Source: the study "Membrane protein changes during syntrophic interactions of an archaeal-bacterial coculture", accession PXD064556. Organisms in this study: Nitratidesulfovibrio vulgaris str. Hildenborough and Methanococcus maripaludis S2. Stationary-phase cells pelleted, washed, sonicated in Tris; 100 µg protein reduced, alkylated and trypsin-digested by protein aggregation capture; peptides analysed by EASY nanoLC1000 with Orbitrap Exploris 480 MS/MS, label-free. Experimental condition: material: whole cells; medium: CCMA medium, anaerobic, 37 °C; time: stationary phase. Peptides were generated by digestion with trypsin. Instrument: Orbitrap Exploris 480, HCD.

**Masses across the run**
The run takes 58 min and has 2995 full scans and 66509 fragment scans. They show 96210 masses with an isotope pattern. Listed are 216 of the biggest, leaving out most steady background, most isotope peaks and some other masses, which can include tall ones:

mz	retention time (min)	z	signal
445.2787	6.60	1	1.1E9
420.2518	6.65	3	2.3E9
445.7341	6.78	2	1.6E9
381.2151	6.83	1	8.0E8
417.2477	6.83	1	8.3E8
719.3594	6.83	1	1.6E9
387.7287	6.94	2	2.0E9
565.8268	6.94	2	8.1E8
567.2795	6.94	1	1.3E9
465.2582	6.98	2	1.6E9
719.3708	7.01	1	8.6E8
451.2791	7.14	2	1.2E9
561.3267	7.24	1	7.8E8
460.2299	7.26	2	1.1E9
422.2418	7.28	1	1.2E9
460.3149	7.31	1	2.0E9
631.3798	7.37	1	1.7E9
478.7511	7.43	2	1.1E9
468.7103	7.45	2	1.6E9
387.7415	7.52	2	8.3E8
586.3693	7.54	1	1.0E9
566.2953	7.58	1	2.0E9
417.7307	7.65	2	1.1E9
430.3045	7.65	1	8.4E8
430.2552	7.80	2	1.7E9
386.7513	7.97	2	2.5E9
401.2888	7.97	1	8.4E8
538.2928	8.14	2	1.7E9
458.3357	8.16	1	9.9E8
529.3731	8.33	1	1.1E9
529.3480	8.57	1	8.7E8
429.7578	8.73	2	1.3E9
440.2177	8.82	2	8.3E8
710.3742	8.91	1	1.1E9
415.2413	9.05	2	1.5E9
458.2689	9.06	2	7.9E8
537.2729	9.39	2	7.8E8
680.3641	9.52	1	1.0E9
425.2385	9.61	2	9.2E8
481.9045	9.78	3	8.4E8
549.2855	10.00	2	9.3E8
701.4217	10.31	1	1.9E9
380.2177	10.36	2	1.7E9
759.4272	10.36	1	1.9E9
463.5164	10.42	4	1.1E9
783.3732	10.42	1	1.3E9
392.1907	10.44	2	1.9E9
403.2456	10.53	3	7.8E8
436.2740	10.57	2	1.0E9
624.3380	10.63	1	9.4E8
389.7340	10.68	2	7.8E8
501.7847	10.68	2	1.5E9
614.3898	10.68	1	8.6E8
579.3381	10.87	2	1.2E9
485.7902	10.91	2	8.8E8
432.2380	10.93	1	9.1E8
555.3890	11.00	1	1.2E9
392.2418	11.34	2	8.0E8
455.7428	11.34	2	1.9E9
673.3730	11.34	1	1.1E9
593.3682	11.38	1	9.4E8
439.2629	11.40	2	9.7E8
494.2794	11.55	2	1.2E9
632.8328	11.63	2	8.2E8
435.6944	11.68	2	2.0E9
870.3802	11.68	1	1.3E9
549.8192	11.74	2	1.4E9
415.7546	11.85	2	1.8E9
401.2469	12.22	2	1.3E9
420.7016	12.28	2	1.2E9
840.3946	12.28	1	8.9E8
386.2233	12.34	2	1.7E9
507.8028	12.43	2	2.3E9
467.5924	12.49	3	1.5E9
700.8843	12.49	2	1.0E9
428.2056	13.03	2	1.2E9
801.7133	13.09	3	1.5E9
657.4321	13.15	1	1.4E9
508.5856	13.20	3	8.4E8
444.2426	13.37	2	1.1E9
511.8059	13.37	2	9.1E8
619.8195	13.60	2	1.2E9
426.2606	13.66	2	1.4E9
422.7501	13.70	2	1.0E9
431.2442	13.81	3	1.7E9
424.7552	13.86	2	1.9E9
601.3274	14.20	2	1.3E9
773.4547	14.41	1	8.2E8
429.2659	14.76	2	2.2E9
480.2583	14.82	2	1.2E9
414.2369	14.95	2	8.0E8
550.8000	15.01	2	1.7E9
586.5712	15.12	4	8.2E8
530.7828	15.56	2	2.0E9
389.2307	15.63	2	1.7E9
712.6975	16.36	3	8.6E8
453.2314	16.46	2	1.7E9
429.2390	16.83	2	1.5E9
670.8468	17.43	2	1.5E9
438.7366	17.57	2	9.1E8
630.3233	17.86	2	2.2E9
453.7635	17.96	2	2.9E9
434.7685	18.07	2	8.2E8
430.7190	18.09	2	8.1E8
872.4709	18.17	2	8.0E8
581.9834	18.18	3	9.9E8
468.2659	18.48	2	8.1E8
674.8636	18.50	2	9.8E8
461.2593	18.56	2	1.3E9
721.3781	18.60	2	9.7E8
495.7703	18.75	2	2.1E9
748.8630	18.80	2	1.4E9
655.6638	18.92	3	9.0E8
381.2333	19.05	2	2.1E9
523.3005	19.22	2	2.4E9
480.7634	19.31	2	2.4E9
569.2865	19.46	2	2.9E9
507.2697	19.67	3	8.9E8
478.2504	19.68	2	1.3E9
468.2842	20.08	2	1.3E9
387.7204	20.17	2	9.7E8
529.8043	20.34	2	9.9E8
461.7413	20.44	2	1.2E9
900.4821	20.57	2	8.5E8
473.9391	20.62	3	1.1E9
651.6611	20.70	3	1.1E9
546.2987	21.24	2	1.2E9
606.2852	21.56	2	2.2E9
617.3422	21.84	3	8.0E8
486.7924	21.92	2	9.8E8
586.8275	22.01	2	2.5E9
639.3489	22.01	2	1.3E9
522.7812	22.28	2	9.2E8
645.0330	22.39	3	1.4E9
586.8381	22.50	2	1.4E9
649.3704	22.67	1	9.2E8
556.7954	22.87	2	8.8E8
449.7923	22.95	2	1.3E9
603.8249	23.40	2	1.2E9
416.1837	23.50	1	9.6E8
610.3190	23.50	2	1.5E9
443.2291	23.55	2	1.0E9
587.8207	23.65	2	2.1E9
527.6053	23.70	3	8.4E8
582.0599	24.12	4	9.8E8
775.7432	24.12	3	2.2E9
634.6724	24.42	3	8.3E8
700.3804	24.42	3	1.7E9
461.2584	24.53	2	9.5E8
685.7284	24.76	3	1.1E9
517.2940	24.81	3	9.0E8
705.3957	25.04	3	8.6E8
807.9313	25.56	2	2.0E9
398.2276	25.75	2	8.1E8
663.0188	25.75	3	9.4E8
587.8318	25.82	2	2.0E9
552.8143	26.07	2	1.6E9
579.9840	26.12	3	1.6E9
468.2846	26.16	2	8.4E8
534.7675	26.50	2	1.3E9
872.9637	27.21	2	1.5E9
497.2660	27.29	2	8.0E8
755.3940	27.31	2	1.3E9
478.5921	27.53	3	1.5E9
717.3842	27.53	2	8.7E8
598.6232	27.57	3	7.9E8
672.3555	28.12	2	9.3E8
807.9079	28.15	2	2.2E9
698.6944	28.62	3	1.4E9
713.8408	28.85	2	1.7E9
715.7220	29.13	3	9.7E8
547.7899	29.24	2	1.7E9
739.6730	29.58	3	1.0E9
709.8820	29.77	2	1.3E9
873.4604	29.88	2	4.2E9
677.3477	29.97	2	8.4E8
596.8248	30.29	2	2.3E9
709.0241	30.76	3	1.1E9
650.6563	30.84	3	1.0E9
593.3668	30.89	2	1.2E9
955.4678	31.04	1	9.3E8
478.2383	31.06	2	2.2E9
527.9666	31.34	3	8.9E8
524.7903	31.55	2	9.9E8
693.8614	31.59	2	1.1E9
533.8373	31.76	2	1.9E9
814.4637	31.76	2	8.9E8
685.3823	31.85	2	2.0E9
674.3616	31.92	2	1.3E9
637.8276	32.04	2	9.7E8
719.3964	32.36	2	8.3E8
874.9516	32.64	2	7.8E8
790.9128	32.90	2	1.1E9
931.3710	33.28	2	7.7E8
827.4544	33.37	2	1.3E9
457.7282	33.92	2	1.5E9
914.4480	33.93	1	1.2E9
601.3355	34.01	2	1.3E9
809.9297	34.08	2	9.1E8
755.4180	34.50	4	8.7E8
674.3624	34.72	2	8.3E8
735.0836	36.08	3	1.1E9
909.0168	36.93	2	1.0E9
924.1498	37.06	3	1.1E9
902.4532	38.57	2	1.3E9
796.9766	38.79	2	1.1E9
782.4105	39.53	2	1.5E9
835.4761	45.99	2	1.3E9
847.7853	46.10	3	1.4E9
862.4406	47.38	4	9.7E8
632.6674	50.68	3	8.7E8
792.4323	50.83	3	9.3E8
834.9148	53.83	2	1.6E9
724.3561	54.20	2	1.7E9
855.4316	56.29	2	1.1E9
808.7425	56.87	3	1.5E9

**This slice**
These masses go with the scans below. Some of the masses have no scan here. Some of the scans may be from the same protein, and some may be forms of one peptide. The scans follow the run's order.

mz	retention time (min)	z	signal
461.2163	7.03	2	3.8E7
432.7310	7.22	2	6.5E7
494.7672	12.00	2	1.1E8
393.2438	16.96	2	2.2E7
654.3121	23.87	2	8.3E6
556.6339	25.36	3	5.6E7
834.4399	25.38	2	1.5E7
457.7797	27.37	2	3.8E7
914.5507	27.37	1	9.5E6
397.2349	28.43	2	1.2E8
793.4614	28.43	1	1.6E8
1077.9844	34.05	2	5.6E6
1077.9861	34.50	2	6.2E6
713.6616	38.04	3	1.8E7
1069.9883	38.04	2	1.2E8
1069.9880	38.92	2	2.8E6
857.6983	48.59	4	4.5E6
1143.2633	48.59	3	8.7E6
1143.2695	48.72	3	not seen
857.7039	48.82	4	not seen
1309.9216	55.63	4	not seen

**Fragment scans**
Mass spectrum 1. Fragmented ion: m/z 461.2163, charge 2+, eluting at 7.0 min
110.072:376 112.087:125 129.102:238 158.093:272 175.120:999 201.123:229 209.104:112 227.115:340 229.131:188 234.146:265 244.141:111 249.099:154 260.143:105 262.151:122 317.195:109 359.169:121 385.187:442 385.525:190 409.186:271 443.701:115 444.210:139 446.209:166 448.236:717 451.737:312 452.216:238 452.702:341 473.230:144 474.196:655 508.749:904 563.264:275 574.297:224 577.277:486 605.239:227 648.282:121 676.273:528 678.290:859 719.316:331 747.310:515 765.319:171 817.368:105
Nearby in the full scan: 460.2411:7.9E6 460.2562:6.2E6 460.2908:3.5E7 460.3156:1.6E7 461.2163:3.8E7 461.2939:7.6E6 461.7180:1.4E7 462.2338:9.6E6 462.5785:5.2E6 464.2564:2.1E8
Rank 1: SRDDMAAR
Assignment confidence: 0.99
Peak assignments: y(1) at 175.120, y(3) at 317.195, y(4) at 448.236, y(5) at 563.264, y(6) at 678.290, b(2) at 244.141, b(3) at 359.169, b(4) at 474.196, b(5) at 605.239, b(6) at 676.273, b(7) at 747.310, y(1)-NH3 at 158.093, y(2)-NH3 at 229.131, y(7)-NH3 at 817.368, y(7)-NH3²⁺ at 409.186, b(2)-NH3 at 227.115, a(6) at 648.282, a(7) at 719.316, precursor-NH3²⁺ at 452.702, immonium R-NH3 at 112.087

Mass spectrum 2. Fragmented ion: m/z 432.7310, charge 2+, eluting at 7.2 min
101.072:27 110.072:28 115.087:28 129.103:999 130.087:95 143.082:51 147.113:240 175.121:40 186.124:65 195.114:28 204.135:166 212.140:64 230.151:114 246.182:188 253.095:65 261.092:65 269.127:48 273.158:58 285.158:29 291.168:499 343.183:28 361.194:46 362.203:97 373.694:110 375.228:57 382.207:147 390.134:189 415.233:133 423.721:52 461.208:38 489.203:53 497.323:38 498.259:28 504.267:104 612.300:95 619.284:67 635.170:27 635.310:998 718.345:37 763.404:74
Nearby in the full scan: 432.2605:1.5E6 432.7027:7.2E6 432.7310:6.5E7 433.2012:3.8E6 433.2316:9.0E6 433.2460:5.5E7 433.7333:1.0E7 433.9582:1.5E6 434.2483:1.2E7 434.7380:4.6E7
Rank 1: TKMEEVK
Assignment confidence: 0.99
Peak assignments: y(1) at 147.113, y(2) at 246.182, y(3) at 375.228, y(4) at 504.267, y(5) at 635.310, y(6) at 763.404, y(6)²⁺ at 382.207, b(2) at 230.151, b(3) at 361.194, b(5) at 619.284, b(6) at 718.345, y(1)-H2O at 129.103, y(1)-NH3 at 130.087, y(6)-NH3²⁺ at 373.694, b(2)-H2O at 212.140, b(3)-H2O at 343.183, precursor-H2O²⁺ at 423.721, int ME at 261.092, int MEE at 390.134, int MEEV at 489.203

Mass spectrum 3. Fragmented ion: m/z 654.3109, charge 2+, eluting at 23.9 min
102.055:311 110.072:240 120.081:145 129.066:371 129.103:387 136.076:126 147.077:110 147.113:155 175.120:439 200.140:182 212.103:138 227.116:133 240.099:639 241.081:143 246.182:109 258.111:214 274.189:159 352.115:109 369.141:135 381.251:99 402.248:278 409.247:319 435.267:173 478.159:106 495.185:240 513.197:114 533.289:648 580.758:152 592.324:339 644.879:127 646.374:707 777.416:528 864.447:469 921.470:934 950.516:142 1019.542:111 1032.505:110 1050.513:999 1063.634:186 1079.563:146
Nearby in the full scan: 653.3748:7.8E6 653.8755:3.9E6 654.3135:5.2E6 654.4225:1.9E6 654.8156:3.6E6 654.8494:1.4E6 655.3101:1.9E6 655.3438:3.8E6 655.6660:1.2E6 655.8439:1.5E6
Rank 1: EQEGSMLMQVR
Assignment confidence: 0.99
Peak assignments: y(1) at 175.120, y(2) at 274.189, y(3) at 402.248, y(4) at 533.289, y(5) at 646.374, y(6) at 777.416, y(7) at 864.447, y(8) at 921.470, y(9) at 1050.513, b(2) at 258.111, y(9)-H2O at 1032.505, b(2)-H2O at 240.099, b(2)-NH3 at 241.081, b(3)-H2O at 369.141, b(5)-H2O at 513.197, a(1) at 102.055

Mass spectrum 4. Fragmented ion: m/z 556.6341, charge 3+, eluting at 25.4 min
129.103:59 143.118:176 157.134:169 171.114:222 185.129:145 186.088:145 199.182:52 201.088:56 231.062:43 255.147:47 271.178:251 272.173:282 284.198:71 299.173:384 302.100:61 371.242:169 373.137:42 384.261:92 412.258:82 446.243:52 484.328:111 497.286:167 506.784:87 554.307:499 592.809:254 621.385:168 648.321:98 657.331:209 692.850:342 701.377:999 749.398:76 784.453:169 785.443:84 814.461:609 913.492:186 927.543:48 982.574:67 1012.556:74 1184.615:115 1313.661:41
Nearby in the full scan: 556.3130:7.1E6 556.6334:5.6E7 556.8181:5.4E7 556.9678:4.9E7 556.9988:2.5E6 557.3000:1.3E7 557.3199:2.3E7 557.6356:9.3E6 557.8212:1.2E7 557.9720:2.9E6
Rank 1: VAIAEGDVEYHIVPR
Assignment confidence: 0.99
Peak assignments: y(2) at 272.173, y(3) at 371.242, y(4) at 484.328, y(5) at 621.385, y(6) at 784.453, y(7) at 913.492, y(8) at 1012.556, y(8)²⁺ at 506.784, y(10) at 1184.615, y(10)²⁺ at 592.809, y(11) at 1313.661, y(11)²⁺ at 657.331, y(12)²⁺ at 692.850, y(13)²⁺ at 749.398, b(2) at 171.114, b(3) at 284.198, y(2)-NH3 at 255.147, y(11)-H2O²⁺ at 648.321, a(2) at 143.118, int AI-CO at 157.134, int AI at 185.129, int AE at 201.088, int EGD at 302.100, int AEGD at 373.137
Likely interfering peptide: GGAIIFGPQPR (2+), giving b(3) at 186.088, b(4) at 299.173, b(5) at 412.258, y(4) at 497.286, y(5) at 554.307, y(6) at 701.377, y(7) at 814.461, y(8) at 927.543

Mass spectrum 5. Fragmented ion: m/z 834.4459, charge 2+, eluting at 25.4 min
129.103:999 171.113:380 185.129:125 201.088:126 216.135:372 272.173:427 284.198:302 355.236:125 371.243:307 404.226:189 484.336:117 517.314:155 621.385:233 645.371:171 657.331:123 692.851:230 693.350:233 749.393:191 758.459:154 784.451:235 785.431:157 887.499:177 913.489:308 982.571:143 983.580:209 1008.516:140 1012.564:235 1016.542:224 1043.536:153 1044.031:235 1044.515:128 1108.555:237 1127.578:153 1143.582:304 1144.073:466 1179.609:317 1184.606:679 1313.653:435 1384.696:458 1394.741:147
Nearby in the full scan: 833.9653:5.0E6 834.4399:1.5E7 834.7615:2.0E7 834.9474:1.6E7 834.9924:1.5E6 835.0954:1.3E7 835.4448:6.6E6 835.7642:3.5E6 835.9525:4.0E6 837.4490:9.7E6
Same neutral mass as scan 4, at another charge and at about the same time. Shared peaks include scan 4's y(6), y(7), y(8), y(10), y(11), y(11)²⁺, y(12)²⁺ and y(13)²⁺.
Rank 1: VAIAEGDVEYHIVPR
Assignment confidence: 0.99
Peak assignments: y(2) at 272.173, y(3) at 371.243, y(5) at 621.385, y(6) at 784.451, y(7) at 913.489, y(8) at 1012.564, y(10) at 1184.606, y(11) at 1313.653, y(11)²⁺ at 657.331, y(12) at 1384.696, y(12)²⁺ at 692.851, y(13)²⁺ at 749.393, b(2) at 171.113, b(3) at 284.198, b(4) at 355.236, int AI at 185.129, int AE at 201.088, y(12)²⁺ M+1 at 693.350
Likely interfering peptide: SKAEAESLYQSKYEELQITAGR (3+), giving b(2) at 216.135, y(4) at 404.226, y(5) at 517.314, y(6) at 645.371, y(7) at 758.459, y(8) at 887.499, y(9) at 1016.542, y(10) at 1179.609, y(12) at 1394.741

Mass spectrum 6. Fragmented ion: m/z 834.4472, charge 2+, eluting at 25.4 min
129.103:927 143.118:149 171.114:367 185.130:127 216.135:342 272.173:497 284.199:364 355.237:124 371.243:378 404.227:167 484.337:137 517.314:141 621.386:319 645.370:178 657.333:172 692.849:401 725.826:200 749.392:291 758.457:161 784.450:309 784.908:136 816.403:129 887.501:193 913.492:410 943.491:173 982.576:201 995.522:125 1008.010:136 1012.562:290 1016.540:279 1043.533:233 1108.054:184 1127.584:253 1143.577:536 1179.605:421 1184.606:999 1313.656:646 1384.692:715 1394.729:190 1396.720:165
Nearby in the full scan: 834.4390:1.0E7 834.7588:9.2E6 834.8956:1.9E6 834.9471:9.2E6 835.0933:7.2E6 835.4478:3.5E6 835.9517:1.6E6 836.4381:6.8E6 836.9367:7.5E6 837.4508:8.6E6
The same neutral mass as scan 4, in a different charge state and at about the same time. Recurring here: scan 4's y(6), y(7), y(8), y(10), y(11), y(11)²⁺, y(12)²⁺ and y(13)²⁺.
Rank 1: VAIAEGDVEYHIVPR
Assignment confidence: 0.99
Peak assignments: y(2) at 272.173, y(3) at 371.243, y(5) at 621.386, y(6) at 784.450, y(7) at 913.492, y(8) at 1012.562, y(9) at 1127.584, y(10) at 1184.606, y(11) at 1313.656, y(11)²⁺ at 657.333, y(12) at 1384.692, y(12)²⁺ at 692.849, y(13)²⁺ at 749.392, y(14)²⁺ at 784.908, b(2) at 171.114, b(3) at 284.199, b(4) at 355.237, b(13) at 1396.720, a(2) at 143.118, int AI at 185.130
Likely interfering peptide: SKAEAESLYQSKYEELQITAGR (3+), giving b(2) at 216.135, y(4) at 404.227, y(5) at 517.314, y(6) at 645.370, y(7) at 758.457, y(8) at 887.501, y(9) at 1016.540, y(10) at 1179.605, y(12) at 1394.729

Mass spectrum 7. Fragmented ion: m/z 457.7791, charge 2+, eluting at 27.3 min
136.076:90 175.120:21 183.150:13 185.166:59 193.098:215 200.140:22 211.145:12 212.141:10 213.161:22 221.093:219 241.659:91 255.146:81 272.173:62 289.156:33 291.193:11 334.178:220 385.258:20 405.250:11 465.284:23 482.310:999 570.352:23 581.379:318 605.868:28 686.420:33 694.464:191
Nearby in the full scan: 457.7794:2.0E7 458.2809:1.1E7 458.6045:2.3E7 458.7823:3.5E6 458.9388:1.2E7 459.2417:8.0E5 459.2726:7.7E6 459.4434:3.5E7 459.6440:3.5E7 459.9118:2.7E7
Rank 1: GYIVPLPR
Assignment confidence: 0.99
Peak assignments: y(1) at 175.120, y(2) at 272.173, y(3) at 385.258, y(4) at 482.310, y(4)²⁺ at 241.659, y(5) at 581.379, y(5)²⁺ at 291.193, y(6) at 694.464, b(2) at 221.093, b(3) at 334.178, y(2)-NH3 at 255.146, y(4)-NH3 at 465.284, a(2) at 193.098, int PL-CO at 183.150, int IV-CO at 185.166, int PL at 211.145, int IV at 213.161, immonium Y at 136.076

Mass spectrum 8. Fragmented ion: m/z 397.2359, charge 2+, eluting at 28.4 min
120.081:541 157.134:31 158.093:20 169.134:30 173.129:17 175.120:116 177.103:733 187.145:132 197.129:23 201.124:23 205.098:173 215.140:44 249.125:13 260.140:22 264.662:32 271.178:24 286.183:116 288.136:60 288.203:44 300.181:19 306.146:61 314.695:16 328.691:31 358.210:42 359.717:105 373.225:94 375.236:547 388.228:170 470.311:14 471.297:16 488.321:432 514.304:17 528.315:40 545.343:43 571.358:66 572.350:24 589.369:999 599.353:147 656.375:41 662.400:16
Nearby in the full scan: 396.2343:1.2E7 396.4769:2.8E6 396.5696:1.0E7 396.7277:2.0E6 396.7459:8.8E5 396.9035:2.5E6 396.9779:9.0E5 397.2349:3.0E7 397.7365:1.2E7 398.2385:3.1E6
Rank 1: GFTLSLR
Assignment confidence: 0.99
Peak assignments: y(1) at 175.120, y(2) at 288.203, y(3) at 375.236, y(4) at 488.321, y(5) at 589.369, b(2) at 205.098, b(3) at 306.146, y(1)-NH3 at 158.093, y(2)-NH3 at 271.178, y(3)-NH3 at 358.210, y(4)-H2O at 470.311, y(4)-NH3 at 471.297, y(5)-H2O at 571.358, y(5)-H2O²⁺ at 286.183, y(6)-H2O²⁺ at 359.717, b(3)-H2O at 288.136, a(2) at 177.103, precursor-H2O²⁺ at 388.228, int LS-CO at 173.129, int TL-CO at 187.145, int TL-H2O at 197.129, int LS at 201.124, int TL at 215.140, int FT at 249.125, immonium F at 120.081

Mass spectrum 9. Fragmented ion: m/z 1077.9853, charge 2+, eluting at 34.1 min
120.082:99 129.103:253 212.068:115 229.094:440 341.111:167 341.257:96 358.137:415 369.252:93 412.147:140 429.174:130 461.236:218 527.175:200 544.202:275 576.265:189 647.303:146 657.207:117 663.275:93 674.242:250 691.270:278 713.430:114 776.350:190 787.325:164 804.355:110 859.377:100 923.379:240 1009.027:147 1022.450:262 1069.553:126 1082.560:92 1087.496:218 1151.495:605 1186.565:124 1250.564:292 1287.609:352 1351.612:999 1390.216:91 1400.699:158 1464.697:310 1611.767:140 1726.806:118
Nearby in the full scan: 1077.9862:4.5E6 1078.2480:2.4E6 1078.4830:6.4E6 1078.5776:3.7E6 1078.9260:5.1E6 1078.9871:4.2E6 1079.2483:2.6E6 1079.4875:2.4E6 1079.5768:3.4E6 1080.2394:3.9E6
Rank 1: NNEADFITVEVM(ox)EADGGEKA
Assignment confidence: 0.99
Peak assignments: y(5) at 461.236, y(6) at 576.265, y(7) at 647.303, y(8) at 776.350, y(9) at 923.379, y(10) at 1022.450, y(11) at 1151.495, y(12) at 1250.564, y(13) at 1351.612, y(14) at 1464.697, y(15) at 1611.767, y(16) at 1726.806, b(2) at 229.094, b(3) at 358.137, b(4) at 429.174, b(5) at 544.202, b(6) at 691.270, b(7) at 804.355, y(11)-CH4SO at 1087.496, y(12)-CH4SO at 1186.565, y(13)-CH4SO at 1287.609, y(14)-CH4SO at 1400.699, b(2)-NH3 at 212.068, b(3)-NH3 at 341.111, b(4)-NH3 at 412.147, b(5)-NH3 at 527.175, b(6)-NH3 at 674.242, b(7)-NH3 at 787.325, a(6) at 663.275, immonium F at 120.082

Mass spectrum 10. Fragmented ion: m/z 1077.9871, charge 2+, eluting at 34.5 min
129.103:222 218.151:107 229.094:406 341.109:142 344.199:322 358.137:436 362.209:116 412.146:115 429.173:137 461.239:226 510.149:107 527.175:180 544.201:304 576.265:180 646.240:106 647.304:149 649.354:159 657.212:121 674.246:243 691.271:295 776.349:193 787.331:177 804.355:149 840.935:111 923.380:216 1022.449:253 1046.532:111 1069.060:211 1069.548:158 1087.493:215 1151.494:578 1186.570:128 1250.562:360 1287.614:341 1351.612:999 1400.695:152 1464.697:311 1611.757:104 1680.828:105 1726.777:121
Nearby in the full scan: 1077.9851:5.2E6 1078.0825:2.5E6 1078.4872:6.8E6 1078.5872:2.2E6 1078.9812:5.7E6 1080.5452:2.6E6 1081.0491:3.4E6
The same precursor as scan 9 and at about the same time. Recurring here: scan 9's y(9), y(10), y(11), y(12), y(13), y(14), y(15) and y(16).
Rank 1: NNEADFITVEVM(ox)EADGGEKA
Assignment confidence: 0.99
Peak assignments: y(2) at 218.151, y(5) at 461.239, y(6) at 576.265, y(7) at 647.304, y(8) at 776.349, y(9) at 923.380, y(10) at 1022.449, y(11) at 1151.494, y(12) at 1250.562, y(13) at 1351.612, y(14) at 1464.697, y(15) at 1611.757, y(16) at 1726.777, b(2) at 229.094, b(3) at 358.137, b(4) at 429.173, b(5) at 544.201, b(6) at 691.271, b(7) at 804.355, y(11)-CH4SO at 1087.493, y(12)-CH4SO at 1186.570, y(13)-CH4SO at 1287.614, y(14)-CH4SO at 1400.695, b(3)-NH3 at 341.109, b(4)-NH3 at 412.146, b(5)-NH3 at 527.175, b(6)-NH3 at 674.246, b(7)-NH3 at 787.331, int FIT-H2O at 344.199, int FIT at 362.209

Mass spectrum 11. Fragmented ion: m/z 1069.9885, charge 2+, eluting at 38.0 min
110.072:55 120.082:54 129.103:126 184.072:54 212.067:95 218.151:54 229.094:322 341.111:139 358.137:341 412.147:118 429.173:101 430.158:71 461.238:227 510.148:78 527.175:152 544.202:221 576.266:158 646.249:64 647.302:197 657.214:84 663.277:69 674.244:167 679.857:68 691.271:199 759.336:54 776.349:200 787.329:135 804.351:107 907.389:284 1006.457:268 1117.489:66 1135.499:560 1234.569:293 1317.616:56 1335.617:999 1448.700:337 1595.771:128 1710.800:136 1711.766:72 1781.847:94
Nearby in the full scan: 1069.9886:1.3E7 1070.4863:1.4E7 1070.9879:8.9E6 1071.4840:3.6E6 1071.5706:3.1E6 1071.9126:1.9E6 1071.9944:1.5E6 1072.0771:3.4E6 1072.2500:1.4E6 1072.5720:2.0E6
Relative to scan 9, the neutral mass is about 15.99 Da lighter. Shared peaks include that scan's b(4), b(5), b(6), b(7), y(5), y(6), y(7) and y(8). Shifted by that mass: scan 9's y(9) to 907.389, y(10) to 1006.457, y(11) to 1135.499, y(12) to 1234.569, y(13) to 1335.617.
Rank 1: NNEADFITVEVMEADGGEKA
Assignment confidence: 0.99
Peak assignments: y(2) at 218.151, y(5) at 461.238, y(6) at 576.266, y(7) at 647.302, y(8) at 776.349, y(9) at 907.389, y(10) at 1006.457, y(11) at 1135.499, y(12) at 1234.569, y(13) at 1335.617, y(14) at 1448.700, y(15) at 1595.771, y(16) at 1710.800, y(17) at 1781.847, b(2) at 229.094, b(3) at 358.137, b(4) at 429.173, b(5) at 544.202, b(6) at 691.271, b(7) at 804.351, y(11)-H2O at 1117.489, y(13)-H2O at 1317.616, b(2)-NH3 at 212.067, b(3)-NH3 at 341.111, b(4)-NH3 at 412.147, b(5)-NH3 at 527.175, b(6)-NH3 at 674.244, b(7)-NH3 at 787.329, a(6) at 663.277, int NEAD at 430.158, immonium F at 120.082

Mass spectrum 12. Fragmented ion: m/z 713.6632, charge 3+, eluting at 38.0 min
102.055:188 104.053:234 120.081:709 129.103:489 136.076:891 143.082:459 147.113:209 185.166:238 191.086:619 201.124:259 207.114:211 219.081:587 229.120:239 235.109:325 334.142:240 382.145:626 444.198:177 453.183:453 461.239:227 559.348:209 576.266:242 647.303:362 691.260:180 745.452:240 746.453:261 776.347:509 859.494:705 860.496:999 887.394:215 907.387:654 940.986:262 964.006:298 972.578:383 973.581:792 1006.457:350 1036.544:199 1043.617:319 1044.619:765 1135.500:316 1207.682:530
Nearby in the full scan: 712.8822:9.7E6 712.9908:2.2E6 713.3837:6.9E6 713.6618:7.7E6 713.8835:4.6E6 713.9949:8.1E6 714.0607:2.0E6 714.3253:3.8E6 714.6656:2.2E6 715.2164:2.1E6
The same neutral mass as scan 11, in a different charge state and at about the same time. The peaks in common include that scan's y(5), y(6), y(7), y(8), y(9), y(10) and y(11).
Rank 1: NNEADFITVEVMEADGGEKA
Assignment confidence: 0.90
Peak assignments: y(5) at 461.239, y(6) at 576.266, y(7) at 647.303, y(8) at 776.347, y(9) at 907.387, y(10) at 1006.457, y(11) at 1135.500, y(2)-NH3 at 201.124, b(8)-H2O at 887.394, int ADF at 334.142, immonium E at 102.055, immonium M at 104.053, immonium F at 120.081

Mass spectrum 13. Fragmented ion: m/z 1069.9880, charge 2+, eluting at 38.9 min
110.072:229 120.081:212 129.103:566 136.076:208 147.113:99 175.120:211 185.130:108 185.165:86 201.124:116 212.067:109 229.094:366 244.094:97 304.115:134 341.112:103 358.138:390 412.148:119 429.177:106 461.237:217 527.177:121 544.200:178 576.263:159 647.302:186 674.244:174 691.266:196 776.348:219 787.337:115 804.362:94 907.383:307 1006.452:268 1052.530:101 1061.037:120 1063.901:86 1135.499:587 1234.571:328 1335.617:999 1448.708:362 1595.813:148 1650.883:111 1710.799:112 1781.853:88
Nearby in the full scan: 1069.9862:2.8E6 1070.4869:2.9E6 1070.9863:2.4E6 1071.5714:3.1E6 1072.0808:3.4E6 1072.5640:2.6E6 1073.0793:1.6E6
The same precursor as scan 11. The peaks in common include scan 11's y(9), y(10), y(11), y(12), y(13), y(14), y(16) and y(17).
Rank 1: NNEADFITVEVMEADGGEKA
Assignment confidence: 0.99
Peak assignments: y(5) at 461.237, y(6) at 576.263, y(7) at 647.302, y(8) at 776.348, y(9) at 907.383, y(10) at 1006.452, y(11) at 1135.499, y(12) at 1234.571, y(13) at 1335.617, y(14) at 1448.708, y(16) at 1710.799, y(17) at 1781.853, b(2) at 229.094, b(3) at 358.138, b(4) at 429.177, b(5) at 544.200, b(6) at 691.266, b(7) at 804.362, y(2)-NH3 at 201.124, b(2)-NH3 at 212.067, b(3)-NH3 at 341.112, b(4)-NH3 at 412.148, b(5)-NH3 at 527.177, b(6)-NH3 at 674.244, b(7)-NH3 at 787.337, int NE at 244.094, immonium F at 120.081

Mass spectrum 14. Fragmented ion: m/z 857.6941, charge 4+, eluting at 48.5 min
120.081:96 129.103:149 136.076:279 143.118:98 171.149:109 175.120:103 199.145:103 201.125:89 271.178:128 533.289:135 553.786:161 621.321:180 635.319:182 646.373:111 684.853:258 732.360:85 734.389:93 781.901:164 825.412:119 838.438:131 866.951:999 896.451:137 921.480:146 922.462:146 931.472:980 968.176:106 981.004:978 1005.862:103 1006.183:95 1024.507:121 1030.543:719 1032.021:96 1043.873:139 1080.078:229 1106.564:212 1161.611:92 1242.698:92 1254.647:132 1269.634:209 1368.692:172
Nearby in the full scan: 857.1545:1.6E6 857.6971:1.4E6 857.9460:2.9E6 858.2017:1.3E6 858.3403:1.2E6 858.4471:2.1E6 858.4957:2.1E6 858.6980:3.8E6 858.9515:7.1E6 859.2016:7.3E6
Relative to scan 3, the neutral mass is about 2120.14 Da heavier. Shared peaks include scan 3's y(1), y(4) and y(5).
Rank 1: GAGIDLGSHLNAYVVVEGLVREQEGSMLMQVR
Assignment confidence: 0.90
Peak assignments: y(1) at 175.120, y(4) at 533.289, y(5) at 646.373, y(12)²⁺ at 732.360, y(13)²⁺ at 781.901, y(14)²⁺ at 838.438, y(15)²⁺ at 866.951, y(16)²⁺ at 931.472, y(16)³⁺ at 621.321, y(17)²⁺ at 981.004, y(18)²⁺ at 1030.543, y(19)²⁺ at 1080.078, y(20)²⁺ at 1161.611, y(28)³⁺ at 1043.873, b(10) at 921.480, b(12) at 1106.564, b(12)²⁺ at 553.786, b(13) at 1269.634, b(13)²⁺ at 635.319, b(14) at 1368.692, b(14)²⁺ at 684.853, b(15)²⁺ at 734.389, y(16)-H2O²⁺ at 922.462, int VV-CO at 171.149, int VV at 199.145, immonium Y at 136.076

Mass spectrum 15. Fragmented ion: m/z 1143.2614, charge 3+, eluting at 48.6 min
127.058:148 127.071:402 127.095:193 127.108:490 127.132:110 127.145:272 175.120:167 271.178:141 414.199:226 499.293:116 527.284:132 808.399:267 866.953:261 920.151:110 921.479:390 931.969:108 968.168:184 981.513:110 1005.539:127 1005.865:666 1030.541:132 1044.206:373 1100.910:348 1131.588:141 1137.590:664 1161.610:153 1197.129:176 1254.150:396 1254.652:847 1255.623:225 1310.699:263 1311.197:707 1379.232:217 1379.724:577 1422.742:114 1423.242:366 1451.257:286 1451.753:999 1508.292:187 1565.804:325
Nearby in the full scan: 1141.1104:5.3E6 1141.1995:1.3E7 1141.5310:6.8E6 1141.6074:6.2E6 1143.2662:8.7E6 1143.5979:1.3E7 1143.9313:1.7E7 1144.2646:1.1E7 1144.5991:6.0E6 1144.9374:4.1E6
The same neutral mass as scan 14, at another charge and at about the same time. Recurring here: scan 14's b(10), y(1), y(15)²⁺, y(18)²⁺ and y(20)²⁺.
Rank 1: GAGIDLGSHLNAYVVVEGLVREQEGSMLMQVR
Assignment confidence: 0.90
Peak assignments: y(1) at 175.120, y(15)²⁺ at 866.953, y(18)²⁺ at 1030.541, y(20)²⁺ at 1161.610, y(21)²⁺ at 1197.129, y(23)²⁺ at 1310.699, y(24)²⁺ at 1379.232, y(25)²⁺ at 1422.742, y(26)²⁺ at 1451.257, b(5) at 414.199, b(6) at 527.284, b(9) at 808.399, b(10) at 921.479, b(24)²⁺ at 1254.150, a(6) at 499.293, precursor-NH3³⁺ at 1137.590, b(24)²⁺ M+1 at 1254.652, y(23)²⁺ M+1 at 1311.197, y(24)²⁺ M+1 at 1379.724, y(25)²⁺ M+1 at 1423.242

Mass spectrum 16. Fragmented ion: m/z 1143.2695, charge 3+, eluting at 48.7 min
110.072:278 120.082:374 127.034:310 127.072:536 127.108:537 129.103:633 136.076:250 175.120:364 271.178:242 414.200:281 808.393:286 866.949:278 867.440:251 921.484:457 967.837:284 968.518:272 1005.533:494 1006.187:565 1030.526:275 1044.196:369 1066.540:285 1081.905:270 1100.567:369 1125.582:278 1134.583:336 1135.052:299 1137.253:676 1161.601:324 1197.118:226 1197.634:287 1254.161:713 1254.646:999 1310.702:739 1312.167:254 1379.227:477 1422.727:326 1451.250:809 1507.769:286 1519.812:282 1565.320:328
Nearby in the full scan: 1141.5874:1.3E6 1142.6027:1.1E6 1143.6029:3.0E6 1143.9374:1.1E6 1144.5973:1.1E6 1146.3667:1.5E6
Same precursor as scan 15 and at about the same time. Shared peaks include scan 15's y(15)²⁺, y(18)²⁺, y(20)²⁺, y(21)²⁺, y(23)²⁺, y(24)²⁺, y(25)²⁺ and y(26)²⁺.
Rank 1: GAGIDLGSHLNAYVVVEGLVREQEGSMLMQVR
Assignment confidence: 0.90
Peak assignments: y(1) at 175.120, y(15)²⁺ at 866.949, y(18)²⁺ at 1030.526, y(20)²⁺ at 1161.601, y(21)²⁺ at 1197.118, y(23)²⁺ at 1310.702, y(24)²⁺ at 1379.227, y(25)²⁺ at 1422.727, y(26)²⁺ at 1451.250, y(27)²⁺ at 1507.769, y(28)²⁺ at 1565.320, y(30)³⁺ at 1100.567, b(5) at 414.200, b(9) at 808.393, b(10) at 921.484, b(22)²⁺ at 1125.582, b(24)²⁺ at 1254.161, precursor-H2O³⁺ at 1137.253, immonium H at 110.072, immonium Y at 136.076

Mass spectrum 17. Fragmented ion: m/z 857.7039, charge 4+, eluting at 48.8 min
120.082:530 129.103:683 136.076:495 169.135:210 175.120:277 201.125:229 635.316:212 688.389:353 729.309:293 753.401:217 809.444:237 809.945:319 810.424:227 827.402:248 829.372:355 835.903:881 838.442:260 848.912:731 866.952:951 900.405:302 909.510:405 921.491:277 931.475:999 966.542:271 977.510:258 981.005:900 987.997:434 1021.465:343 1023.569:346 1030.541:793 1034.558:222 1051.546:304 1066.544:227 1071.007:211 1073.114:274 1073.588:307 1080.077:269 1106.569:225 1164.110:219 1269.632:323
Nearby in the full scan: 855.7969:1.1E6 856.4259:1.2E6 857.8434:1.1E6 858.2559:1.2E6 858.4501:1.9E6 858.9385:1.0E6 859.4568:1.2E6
Same neutral mass as scan 16, at another charge and at about the same time. The peaks in common include that scan's b(10), y(1), y(15)²⁺ and y(18)²⁺.
Rank 1: GAGIDLGSHLNAYVVVEGLVREQEGSMLMQVR
Assignment confidence: 0.90
Peak assignments: y(1) at 175.120, y(14)²⁺ at 838.442, y(15)²⁺ at 866.952, y(16)²⁺ at 931.475, y(17)²⁺ at 981.005, y(18)²⁺ at 1030.541, y(19)²⁺ at 1080.077, b(10) at 921.491, b(12) at 1106.569, b(13) at 1269.632, b(13)²⁺ at 635.316, immonium Y at 136.076

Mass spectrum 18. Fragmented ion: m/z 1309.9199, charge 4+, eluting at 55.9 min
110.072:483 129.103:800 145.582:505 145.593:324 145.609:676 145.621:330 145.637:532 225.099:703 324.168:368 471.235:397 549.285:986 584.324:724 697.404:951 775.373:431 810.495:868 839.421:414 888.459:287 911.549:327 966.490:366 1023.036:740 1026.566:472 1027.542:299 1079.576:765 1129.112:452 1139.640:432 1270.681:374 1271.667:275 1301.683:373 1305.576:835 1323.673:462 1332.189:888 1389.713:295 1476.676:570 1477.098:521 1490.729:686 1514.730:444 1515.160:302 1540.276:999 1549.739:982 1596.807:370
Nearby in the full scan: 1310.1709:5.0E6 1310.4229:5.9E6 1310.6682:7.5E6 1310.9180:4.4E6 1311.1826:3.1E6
Rank 1: unknown

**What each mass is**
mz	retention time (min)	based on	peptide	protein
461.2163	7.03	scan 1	SRDDMAAR	Uncharacterized protein (Q72EG4)
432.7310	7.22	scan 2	TKMEEVK	Uncharacterized protein (Q72EG4)
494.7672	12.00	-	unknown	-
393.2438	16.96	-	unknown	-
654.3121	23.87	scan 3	EQEGSMLMQVR	Uncharacterized protein (Q72EG4)
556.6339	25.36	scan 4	VAIAEGDVEYHIVPR	Uncharacterized protein (Q72EG4)
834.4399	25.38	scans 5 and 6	VAIAEGDVEYHIVPR	Uncharacterized protein (Q72EG4)
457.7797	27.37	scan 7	GYIVPLPR	Uncharacterized protein (Q72EG4)
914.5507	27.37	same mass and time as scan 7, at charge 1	GYIVPLPR	Uncharacterized protein (Q72EG4)
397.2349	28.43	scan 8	GFTLSLR	Ferrous iron transport protein A, putative (Q728N1)
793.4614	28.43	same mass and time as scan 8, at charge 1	GFTLSLR	Ferrous iron transport protein A, putative (Q728N1)
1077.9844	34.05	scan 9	NNEADFITVEVM(ox)EADGGEKA	Ferrous iron transport protein A, putative (Q728N1)
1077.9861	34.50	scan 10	NNEADFITVEVM(ox)EADGGEKA	Ferrous iron transport protein A, putative (Q728N1)
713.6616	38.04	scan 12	NNEADFITVEVMEADGGEKA	Ferrous iron transport protein A, putative (Q728N1)
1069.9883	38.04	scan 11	NNEADFITVEVMEADGGEKA	Ferrous iron transport protein A, putative (Q728N1)
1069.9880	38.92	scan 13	NNEADFITVEVMEADGGEKA	Ferrous iron transport protein A, putative (Q728N1)
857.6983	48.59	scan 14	GAGIDLGSHLNAYVVVEGLVREQEGSMLMQVR	Uncharacterized protein (Q72EG4)
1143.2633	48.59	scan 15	GAGIDLGSHLNAYVVVEGLVREQEGSMLMQVR	Uncharacterized protein (Q72EG4)
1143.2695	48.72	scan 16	GAGIDLGSHLNAYVVVEGLVREQEGSMLMQVR	Uncharacterized protein (Q72EG4)
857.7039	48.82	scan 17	GAGIDLGSHLNAYVVVEGLVREQEGSMLMQVR	Uncharacterized protein (Q72EG4)
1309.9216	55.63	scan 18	unknown	-

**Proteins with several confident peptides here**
- Scans 1, 2, 3, 4, 5, 6, 7, 14, 15, 16 and 17: 6 peptides of Uncharacterized protein (DVU_0614, Q72EG4, Nitratidesulfovibrio vulgaris). These scans cover residues 2-8 and 12-74 of its 93 residues.
- Scans 8, 9, 10, 11, 12 and 13: 2 peptides of Ferrous iron transport protein A, putative (DVU_2572, Q728N1, Nitratidesulfovibrio vulgaris). These scans cover residues 60-86 of its 86 residues.